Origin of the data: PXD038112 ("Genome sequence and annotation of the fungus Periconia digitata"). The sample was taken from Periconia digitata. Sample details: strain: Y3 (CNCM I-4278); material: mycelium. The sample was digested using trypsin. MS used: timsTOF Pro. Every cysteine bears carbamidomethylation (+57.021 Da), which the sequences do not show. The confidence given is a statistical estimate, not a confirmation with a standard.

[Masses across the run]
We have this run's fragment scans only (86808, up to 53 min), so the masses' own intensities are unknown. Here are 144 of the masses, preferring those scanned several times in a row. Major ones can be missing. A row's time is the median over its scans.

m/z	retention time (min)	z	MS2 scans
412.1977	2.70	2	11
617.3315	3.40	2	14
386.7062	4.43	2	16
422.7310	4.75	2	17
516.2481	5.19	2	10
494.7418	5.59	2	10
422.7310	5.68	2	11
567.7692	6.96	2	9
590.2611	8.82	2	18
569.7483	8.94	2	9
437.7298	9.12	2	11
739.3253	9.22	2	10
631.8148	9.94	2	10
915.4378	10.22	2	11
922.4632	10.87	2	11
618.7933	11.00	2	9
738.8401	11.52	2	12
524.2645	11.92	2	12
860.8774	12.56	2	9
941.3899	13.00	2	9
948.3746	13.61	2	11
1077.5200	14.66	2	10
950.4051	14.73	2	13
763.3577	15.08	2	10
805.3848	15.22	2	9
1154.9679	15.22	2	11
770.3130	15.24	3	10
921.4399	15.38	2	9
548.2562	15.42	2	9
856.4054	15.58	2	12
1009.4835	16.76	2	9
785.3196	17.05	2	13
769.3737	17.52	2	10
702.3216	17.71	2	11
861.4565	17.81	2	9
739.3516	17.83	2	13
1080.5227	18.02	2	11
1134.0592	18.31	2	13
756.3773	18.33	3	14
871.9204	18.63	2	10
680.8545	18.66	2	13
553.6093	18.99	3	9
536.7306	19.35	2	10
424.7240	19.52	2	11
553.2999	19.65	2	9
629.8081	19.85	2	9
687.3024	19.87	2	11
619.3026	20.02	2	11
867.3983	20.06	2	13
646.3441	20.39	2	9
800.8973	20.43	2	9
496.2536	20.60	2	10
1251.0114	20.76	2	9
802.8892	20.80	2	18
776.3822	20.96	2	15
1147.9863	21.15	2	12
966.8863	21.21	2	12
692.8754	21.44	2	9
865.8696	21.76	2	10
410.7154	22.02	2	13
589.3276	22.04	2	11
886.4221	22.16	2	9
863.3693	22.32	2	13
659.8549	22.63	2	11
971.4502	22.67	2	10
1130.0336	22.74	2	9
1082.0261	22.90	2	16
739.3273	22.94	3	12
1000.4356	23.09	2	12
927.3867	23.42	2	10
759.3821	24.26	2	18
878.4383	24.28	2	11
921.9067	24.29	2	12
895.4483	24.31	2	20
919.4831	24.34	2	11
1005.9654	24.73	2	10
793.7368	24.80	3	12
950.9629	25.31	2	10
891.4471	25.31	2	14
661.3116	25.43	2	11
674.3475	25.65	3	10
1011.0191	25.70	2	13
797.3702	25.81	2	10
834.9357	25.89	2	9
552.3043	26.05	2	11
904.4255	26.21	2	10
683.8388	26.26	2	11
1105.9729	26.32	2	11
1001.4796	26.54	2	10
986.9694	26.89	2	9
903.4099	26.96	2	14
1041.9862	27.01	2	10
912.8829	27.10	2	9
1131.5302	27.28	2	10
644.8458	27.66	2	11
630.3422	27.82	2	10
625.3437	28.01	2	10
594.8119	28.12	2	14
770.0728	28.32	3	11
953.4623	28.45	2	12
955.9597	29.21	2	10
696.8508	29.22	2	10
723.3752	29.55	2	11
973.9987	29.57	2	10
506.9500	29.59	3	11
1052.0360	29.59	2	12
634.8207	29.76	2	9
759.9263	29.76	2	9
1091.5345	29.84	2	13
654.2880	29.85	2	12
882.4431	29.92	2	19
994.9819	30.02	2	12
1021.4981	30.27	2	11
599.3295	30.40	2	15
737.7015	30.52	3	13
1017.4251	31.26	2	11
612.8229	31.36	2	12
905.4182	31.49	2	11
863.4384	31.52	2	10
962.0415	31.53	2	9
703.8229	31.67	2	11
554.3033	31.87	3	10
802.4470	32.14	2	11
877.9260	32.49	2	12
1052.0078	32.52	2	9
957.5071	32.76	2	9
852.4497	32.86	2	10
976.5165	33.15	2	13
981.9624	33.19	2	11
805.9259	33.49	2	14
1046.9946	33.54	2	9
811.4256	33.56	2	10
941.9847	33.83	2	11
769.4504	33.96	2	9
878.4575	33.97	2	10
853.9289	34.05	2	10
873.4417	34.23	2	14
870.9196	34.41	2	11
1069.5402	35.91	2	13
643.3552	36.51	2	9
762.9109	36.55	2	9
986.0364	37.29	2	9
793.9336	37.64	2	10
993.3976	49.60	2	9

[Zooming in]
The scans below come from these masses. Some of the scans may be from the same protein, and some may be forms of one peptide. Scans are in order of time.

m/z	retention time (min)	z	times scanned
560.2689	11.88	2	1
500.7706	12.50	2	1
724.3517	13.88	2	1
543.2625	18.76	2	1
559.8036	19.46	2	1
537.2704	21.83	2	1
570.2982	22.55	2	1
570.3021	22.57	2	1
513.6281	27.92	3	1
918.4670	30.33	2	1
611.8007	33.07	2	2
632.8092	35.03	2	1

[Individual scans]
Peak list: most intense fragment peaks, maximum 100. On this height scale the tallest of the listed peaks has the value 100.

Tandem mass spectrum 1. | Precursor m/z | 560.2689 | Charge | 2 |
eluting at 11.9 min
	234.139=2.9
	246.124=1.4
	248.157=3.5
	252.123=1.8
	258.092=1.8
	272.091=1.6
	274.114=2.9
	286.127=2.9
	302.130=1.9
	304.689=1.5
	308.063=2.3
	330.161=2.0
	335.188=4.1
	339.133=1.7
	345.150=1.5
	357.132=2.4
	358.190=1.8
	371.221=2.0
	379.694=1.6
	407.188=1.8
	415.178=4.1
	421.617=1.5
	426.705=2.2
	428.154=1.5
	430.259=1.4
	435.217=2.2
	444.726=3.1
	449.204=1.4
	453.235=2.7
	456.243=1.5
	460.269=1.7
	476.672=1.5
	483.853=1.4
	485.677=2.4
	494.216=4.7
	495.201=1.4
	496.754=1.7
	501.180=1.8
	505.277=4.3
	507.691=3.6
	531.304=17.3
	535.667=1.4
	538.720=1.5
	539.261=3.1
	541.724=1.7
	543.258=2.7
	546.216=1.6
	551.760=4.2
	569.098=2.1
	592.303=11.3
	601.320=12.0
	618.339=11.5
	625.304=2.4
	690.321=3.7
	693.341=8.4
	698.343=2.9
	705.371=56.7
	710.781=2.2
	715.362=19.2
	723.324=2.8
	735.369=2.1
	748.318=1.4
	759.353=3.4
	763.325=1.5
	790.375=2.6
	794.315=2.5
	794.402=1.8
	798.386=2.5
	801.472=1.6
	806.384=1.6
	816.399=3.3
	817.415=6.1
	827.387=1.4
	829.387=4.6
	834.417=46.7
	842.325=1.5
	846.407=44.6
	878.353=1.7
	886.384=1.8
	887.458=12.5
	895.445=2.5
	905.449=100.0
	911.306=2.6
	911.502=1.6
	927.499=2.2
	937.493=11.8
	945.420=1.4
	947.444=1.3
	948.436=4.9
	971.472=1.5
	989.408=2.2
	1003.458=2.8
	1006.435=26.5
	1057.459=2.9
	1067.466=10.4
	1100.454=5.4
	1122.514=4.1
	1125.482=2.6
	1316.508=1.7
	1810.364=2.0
Top hit: DVAESSPVSTK
Chance of being right: 90%
Source protein: Uncharacterized protein (PDIGIT_LOCUS3310, A0A9W4U8T6)
Labelled peaks: 905.449 y9, 705.371 y7, 834.417 y8, 531.304 y5, 601.320 y6-NH3, 618.339 y6, 551.760 precursor-NH3^2, 335.188 y3, 415.178 b4, 248.157 y2, 816.399 y8-H2O, 453.235 y9^2

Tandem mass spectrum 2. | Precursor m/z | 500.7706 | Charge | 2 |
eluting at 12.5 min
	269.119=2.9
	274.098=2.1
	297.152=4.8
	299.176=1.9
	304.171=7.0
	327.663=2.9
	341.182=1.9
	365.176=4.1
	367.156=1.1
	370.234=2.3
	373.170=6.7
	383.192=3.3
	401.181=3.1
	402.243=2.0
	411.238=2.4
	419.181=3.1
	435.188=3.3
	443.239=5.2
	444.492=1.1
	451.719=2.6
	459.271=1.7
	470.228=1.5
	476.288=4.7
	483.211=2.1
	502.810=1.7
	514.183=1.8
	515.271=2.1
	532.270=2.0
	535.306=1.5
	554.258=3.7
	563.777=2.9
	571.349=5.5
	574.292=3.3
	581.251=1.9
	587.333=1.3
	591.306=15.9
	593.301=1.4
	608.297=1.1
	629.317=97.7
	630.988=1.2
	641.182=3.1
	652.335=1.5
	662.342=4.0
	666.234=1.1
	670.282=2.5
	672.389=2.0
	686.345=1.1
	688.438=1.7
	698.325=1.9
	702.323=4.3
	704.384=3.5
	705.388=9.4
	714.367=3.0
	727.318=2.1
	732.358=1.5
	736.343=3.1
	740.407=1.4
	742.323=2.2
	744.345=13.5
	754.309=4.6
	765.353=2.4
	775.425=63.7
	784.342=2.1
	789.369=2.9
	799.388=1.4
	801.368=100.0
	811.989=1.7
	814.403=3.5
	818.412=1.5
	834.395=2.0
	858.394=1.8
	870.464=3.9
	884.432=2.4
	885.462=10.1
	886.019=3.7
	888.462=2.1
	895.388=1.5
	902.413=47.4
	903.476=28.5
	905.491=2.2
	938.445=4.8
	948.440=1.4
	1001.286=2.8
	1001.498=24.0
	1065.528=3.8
Top hit: PQALDTTVR
Chance of being right: 98%
Source protein: Uncharacterized protein (PDIGIT_LOCUS3310, A0A9W4U8T6)
Labelled peaks: 775.425 y7, 903.476 y8, 591.306 y5, 885.462 y8-H2O, 443.239 y8-H2O^2, 297.152 b3, 476.288 y4, 704.384 y6, 574.292 y5-NH3, 608.297 b6-H2O

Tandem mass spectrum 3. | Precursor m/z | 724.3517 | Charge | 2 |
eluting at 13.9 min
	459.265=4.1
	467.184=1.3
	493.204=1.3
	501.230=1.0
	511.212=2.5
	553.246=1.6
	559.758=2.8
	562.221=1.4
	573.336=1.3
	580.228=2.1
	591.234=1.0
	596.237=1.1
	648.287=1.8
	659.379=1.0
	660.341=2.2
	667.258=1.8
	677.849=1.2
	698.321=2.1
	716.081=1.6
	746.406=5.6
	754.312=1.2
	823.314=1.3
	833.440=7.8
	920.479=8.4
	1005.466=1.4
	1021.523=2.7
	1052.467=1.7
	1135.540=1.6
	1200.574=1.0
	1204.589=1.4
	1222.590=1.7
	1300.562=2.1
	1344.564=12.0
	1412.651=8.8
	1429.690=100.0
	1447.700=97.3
Top hit: QPSNTSSSSLGGLGR
Chance of being right: 90%
Source protein: Uncharacterized protein (PDIGIT_LOCUS3310, A0A9W4U8T6)
Labelled peaks: 1447.700 precursor, 920.479 y10, 833.440 y9, 746.406 y8, 459.265 y5, 1021.523 y11, 511.212 b5-NH3, 660.341 y14^2, 1222.590 y13, 1204.589 y13-H2O, 659.379 y7

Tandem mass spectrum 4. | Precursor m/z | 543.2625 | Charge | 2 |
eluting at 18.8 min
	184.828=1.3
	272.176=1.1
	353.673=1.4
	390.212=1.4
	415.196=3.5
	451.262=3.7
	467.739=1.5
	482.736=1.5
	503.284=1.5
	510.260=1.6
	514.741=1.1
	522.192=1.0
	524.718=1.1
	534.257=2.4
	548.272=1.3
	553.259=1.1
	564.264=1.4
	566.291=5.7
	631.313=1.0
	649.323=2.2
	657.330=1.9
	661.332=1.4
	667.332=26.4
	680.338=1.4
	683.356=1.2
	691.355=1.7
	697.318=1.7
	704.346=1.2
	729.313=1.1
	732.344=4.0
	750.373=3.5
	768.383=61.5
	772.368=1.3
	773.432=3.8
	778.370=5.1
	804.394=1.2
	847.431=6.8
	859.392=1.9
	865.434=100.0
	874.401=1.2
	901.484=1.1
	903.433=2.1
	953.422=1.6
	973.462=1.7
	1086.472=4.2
Top hit: GYPTTDYIR
Chance of being right: 99%
Source protein: GH16 domain-containing protein (PDIGIT_LOCUS12769, A0A9W4XYF5)
Labelled peaks: 865.434 y7, 768.383 y6, 667.332 y5, 847.431 y7-H2O, 566.291 y4, 451.262 y3, 750.373 y6-H2O, 534.257 precursor-H2O^2, 649.323 y5-H2O

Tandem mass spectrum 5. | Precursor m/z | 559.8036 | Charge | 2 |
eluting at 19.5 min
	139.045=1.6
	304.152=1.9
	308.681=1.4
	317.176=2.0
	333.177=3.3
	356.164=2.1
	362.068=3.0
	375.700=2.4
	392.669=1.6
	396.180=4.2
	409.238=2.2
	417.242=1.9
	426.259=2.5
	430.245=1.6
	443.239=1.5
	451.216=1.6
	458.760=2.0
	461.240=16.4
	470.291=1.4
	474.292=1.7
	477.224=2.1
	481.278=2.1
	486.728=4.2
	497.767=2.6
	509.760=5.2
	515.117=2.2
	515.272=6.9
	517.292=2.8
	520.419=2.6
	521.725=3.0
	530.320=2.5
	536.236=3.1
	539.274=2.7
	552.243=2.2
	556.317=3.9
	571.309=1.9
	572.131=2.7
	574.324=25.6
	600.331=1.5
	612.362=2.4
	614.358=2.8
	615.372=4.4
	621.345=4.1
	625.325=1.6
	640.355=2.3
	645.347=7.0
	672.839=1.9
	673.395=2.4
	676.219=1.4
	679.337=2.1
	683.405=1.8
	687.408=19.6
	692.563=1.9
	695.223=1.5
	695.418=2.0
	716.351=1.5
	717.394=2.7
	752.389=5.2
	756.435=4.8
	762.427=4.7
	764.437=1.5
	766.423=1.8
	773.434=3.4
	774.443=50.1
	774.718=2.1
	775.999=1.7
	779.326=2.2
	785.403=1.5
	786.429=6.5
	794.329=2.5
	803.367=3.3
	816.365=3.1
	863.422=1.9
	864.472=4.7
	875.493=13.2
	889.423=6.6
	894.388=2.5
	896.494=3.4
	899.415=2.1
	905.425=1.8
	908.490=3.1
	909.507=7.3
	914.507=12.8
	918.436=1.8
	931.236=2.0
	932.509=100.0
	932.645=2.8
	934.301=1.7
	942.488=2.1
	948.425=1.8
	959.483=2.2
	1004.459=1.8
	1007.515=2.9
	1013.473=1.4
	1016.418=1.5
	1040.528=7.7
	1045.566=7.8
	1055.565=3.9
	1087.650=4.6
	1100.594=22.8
Top hit: SVGTSILQTGR
Chance of being right: 99%
Source protein: Uncharacterized protein (PDIGIT_LOCUS3310, A0A9W4U8T6)
Labelled peaks: 932.509 y9, 774.443 y7, 574.324 y5, 687.408 y6, 461.240 y4, 875.493 y8, 914.507 y9-H2O, 786.429 b8, 756.435 y7-H2O, 556.317 y5-H2O, 640.355 b7-H2O, 443.239 y4-H2O

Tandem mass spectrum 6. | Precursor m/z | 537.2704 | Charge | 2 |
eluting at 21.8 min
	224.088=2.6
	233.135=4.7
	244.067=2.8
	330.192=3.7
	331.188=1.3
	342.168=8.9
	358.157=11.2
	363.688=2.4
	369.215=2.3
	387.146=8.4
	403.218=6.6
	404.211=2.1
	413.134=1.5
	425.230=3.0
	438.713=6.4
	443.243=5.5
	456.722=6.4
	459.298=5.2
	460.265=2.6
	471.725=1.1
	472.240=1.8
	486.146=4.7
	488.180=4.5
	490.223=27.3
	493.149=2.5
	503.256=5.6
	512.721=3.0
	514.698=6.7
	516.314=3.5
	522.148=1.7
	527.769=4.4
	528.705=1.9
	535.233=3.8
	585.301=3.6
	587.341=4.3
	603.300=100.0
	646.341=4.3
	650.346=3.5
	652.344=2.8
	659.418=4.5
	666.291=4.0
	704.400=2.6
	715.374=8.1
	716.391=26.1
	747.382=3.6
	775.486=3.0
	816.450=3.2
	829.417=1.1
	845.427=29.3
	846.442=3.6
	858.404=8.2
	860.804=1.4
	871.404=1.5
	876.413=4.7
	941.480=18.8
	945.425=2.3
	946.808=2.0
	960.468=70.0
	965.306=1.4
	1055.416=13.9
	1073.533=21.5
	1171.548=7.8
Top hit: LDEILEEGR
Chance of being right: 99%
Source protein: PLU-1-domain-containing protein (PDIGIT_LOCUS2628, A0A9W4XR26)
Labelled peaks: 603.300 y5, 960.468 y8, 845.427 y7, 490.223 y4, 716.391 y6, 1073.533 precursor, 358.157 b3, 585.301 y5-H2O, 471.725 y8-H2O^2

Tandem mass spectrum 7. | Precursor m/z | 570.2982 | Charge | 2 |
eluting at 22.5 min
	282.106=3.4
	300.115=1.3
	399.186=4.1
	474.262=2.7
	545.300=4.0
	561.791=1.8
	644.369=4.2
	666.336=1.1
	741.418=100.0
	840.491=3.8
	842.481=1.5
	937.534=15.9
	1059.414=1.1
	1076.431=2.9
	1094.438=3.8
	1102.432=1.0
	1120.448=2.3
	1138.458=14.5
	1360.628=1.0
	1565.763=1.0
Top hit: DSPVPVAVAER
Chance of being right: 99%
Source protein: Uncharacterized protein (PDIGIT_LOCUS3310, A0A9W4U8T6)
Labelled peaks: 741.418 y7, 937.534 y9, 644.369 y6, 399.186 b4, 545.300 y5, 840.491 y8, 282.106 b3-H2O, 474.262 y4, 561.791 precursor-NH3^2, 300.115 b3, 666.336 b7

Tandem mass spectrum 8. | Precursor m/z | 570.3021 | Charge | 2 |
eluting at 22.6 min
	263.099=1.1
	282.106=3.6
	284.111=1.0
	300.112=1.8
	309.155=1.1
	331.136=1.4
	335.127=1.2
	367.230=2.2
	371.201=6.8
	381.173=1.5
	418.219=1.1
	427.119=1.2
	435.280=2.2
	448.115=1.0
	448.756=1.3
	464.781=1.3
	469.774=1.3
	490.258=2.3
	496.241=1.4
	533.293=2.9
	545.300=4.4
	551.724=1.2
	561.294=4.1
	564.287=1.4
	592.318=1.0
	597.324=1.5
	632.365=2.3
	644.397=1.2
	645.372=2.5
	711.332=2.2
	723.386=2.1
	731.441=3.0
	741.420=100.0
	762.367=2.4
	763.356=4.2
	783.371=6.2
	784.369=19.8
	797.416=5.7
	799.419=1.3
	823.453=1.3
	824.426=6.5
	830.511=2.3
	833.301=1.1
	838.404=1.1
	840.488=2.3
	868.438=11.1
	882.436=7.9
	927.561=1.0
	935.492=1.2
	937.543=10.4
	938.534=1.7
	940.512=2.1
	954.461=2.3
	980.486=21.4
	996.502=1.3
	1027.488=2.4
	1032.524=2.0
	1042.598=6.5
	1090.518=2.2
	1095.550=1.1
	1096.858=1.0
The same precursor as scan 7 and at about the same time. Recurring here: scan 7's y5, y7, y8 and y9.
Top hit: DSPVPVAVAER
Chance of being right: 99%
Source protein: Uncharacterized protein (PDIGIT_LOCUS3310, A0A9W4U8T6)
Labelled peaks: 741.420 y7, 937.543 y9, 545.300 y5, 561.294 precursor-H2O^2, 282.106 b3-H2O, 840.488 y8, 367.230 internal-VPVA, 381.173 b4-H2O, 496.241 b5

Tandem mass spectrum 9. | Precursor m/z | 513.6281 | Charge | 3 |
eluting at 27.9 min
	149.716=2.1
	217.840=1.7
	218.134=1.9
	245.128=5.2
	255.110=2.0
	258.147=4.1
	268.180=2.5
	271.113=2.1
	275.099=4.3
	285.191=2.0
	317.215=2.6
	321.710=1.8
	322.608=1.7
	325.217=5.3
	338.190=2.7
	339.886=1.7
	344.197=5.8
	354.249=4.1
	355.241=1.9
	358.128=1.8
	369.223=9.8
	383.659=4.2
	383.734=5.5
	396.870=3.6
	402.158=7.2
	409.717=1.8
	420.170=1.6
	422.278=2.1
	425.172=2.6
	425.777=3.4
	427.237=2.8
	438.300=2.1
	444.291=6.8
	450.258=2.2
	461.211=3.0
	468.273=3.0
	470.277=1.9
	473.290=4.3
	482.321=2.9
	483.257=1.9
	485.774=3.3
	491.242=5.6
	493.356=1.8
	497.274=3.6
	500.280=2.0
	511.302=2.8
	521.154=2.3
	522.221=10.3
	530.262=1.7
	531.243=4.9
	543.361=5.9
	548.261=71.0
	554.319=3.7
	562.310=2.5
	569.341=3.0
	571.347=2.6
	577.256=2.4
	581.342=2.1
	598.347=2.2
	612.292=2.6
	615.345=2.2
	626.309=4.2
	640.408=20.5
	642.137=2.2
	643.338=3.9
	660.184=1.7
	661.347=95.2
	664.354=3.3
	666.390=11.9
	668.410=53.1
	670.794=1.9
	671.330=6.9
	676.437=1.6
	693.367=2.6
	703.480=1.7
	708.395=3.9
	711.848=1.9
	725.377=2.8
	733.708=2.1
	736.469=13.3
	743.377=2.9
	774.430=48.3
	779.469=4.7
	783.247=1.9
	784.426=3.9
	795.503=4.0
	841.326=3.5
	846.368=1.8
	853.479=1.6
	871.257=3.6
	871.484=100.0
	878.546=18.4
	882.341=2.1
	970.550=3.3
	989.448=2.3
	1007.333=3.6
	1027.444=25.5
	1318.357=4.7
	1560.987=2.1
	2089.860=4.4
Top hit: PVKPFVPLIGSEQK
Chance of being right: 99%
Source protein: Uncharacterized protein (PDIGIT_LOCUS3310, A0A9W4U8T6)
Labelled peaks: 871.484 y8, 661.347 y6, 548.261 y5, 668.410 b6, 774.430 y7, 878.546 b8, 402.158 internal-GSEQ, 344.197 internal-PFV, 491.242 y4, 325.217 b3, 245.128 internal-PF, 531.243 y5-NH3, 258.147 y2-NH3, 643.338 y6-H2O, 485.774 y9^2, 970.550 y9, 569.341 b5, 427.237 y8-H2O^2, 422.278 b4, 853.479 y8-H2O

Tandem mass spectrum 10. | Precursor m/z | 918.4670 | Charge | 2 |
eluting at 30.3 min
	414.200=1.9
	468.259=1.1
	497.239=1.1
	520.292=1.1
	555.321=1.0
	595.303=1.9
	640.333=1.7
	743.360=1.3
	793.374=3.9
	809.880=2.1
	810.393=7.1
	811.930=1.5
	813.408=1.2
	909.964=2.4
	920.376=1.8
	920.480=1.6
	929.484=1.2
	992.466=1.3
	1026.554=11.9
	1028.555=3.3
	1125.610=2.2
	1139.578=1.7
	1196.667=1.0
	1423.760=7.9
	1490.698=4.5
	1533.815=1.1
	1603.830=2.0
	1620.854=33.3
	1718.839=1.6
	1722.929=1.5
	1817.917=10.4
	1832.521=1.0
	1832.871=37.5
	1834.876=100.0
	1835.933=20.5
Top hit: NTPTPEAVPSPVEAIASR
Chance of being right: 90%
Source protein: Uncharacterized protein (PDIGIT_LOCUS3310, A0A9W4U8T6)
Labelled peaks: 1620.854 y16, 1835.933 precursor, 1026.554 y10, 810.393 b8, 793.374 b8-NH3, 909.964 precursor-NH3^2, 1125.610 y11, 1603.830 y16-NH3, 595.303 internal-PTPEAV, 414.200 b4, 1196.667 y12

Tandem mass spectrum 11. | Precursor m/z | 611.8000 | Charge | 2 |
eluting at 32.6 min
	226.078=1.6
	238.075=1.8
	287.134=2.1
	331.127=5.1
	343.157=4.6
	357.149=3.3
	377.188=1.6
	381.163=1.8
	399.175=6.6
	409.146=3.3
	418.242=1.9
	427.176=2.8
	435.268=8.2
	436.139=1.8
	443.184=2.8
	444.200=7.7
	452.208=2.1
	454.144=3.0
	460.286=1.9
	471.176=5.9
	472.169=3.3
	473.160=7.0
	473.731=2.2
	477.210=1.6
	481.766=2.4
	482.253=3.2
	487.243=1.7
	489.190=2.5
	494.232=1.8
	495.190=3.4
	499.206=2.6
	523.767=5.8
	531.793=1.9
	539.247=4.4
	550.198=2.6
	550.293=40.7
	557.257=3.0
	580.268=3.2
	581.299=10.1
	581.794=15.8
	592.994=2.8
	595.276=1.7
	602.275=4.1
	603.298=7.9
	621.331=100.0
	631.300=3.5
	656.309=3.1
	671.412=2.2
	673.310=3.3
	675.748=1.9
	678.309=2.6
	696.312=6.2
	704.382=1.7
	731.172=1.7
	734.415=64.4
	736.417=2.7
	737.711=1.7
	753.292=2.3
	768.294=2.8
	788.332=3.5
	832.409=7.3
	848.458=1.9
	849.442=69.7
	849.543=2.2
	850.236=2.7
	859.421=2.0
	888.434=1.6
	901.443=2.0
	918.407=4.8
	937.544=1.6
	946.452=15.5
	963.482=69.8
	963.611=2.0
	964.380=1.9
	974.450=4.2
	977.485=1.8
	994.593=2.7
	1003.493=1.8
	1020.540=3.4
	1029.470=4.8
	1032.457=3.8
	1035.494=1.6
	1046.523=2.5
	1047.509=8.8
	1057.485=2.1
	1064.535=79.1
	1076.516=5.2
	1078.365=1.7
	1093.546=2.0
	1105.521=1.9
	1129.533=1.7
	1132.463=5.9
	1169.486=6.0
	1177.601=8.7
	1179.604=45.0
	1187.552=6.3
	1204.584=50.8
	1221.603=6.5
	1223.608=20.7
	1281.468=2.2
Top hit: SATNDLADFLR
Chance of being right: 99%
Source protein: Uncharacterized protein (PDIGIT_LOCUS3310, A0A9W4U8T6)
Labelled peaks: 621.331 y5, 1064.535 y9, 963.482 y8, 849.442 y7, 734.415 y6, 550.293 y4, 946.452 y8-NH3, 1047.509 y9-NH3, 435.268 y3, 832.409 y7-NH3, 471.176 b5-H2O, 523.767 y9-H2O^2, 343.157 internal-NDL, 602.275 b6, 788.332 b8, 472.169 b5-NH3, 673.310 b7, 489.190 b5, 1046.523 y9-H2O, 473.731 y8-NH3^2, 287.134 internal-ATN, 418.242 y3-NH3

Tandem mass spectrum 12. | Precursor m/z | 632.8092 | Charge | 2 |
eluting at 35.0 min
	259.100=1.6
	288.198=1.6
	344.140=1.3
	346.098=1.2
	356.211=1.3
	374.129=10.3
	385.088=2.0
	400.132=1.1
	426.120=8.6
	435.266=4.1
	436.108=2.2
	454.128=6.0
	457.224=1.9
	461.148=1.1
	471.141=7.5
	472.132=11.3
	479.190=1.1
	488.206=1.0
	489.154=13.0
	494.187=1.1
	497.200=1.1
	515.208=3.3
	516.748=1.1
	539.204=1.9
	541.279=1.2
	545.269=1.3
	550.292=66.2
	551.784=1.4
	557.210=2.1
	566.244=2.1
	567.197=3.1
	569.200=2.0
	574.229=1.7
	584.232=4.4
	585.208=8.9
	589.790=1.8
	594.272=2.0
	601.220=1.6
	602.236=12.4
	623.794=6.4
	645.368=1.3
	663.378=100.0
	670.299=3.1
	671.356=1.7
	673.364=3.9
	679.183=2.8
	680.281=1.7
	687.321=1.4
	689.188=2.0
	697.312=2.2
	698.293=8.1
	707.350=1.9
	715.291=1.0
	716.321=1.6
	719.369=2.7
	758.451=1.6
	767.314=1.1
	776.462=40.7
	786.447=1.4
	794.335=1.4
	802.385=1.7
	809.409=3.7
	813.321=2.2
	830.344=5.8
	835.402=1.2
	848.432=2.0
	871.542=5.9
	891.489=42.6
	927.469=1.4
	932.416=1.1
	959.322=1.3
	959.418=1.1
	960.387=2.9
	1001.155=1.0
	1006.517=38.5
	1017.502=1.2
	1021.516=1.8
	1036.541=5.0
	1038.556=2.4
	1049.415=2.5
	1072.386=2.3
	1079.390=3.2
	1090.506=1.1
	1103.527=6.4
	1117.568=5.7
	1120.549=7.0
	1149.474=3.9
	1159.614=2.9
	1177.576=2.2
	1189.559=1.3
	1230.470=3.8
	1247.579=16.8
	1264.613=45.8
Top hit: SGNDDLIDFIR
Chance of being right: 99%
Source protein: Uncharacterized protein (PDIGIT_LOCUS3310, A0A9W4U8T6)
Labelled peaks: 663.378 y5, 550.292 y4, 1264.613 precursor, 891.489 y7, 776.462 y6, 1006.517 y8, 489.154 b5, 602.236 b6, 472.132 b5-NH3, 374.129 b4, 585.208 b6-NH3, 698.293 b7-NH3, 471.141 b5-H2O, 1120.549 y9, 623.794 precursor-H2O^2, 1103.527 y9-NH3, 830.344 b8, 584.232 b6-H2O, 435.266 y3, 960.387 b9-NH3, 1177.576 y10, 813.321 b8-NH3, 697.312 b7-H2O, 457.224 internal-DDLI, 758.451 y6-H2O, 259.100 b3, 288.198 y2, 551.784 y9-H2O^2, 645.368 y5-H2O, 344.140 internal-DDL, 959.418 b9-H2O, 1090.506 b10

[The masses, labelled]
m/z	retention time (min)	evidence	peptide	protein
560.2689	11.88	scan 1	DVAESSPVSTK	Uncharacterized protein (A0A9W4U8T6)
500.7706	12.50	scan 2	PQALDTTVR	Uncharacterized protein (A0A9W4U8T6)
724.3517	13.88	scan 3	QPSNTSSSSLGGLGR	Uncharacterized protein (A0A9W4U8T6)
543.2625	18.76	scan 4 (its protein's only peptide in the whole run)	GYPTTDYIR	GH16 domain-containing protein (A0A9W4XYF5) (rests on one peptide)
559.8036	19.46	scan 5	SVGTSILQTGR	Uncharacterized protein (A0A9W4U8T6)
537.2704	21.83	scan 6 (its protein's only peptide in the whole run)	LDEILEEGR	PLU-1-domain-containing protein (A0A9W4XR26) (rests on one peptide)
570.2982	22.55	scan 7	DSPVPVAVAER	Uncharacterized protein (A0A9W4U8T6)
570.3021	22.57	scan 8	DSPVPVAVAER	Uncharacterized protein (A0A9W4U8T6)
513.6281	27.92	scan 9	PVKPFVPLIGSEQK	Uncharacterized protein (A0A9W4U8T6)
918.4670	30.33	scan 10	NTPTPEAVPSPVEAIASR	Uncharacterized protein (A0A9W4U8T6)
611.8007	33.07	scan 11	SATNDLADFLR	Uncharacterized protein (A0A9W4U8T6)
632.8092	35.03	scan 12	SGNDDLIDFIR	Uncharacterized protein (A0A9W4U8T6)

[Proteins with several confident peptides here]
- Scans 1, 2, 3, 5, 7, 8, 9, 10, 11 and 12: 9 peptides of Uncharacterized protein (PDIGIT_LOCUS3310, A0A9W4U8T6). These scans cover residues 636-653, 719-729, 733-741, 770-780, 827-837, 934-962, 1001-1011 and 1269-1279 of its 1322 residues.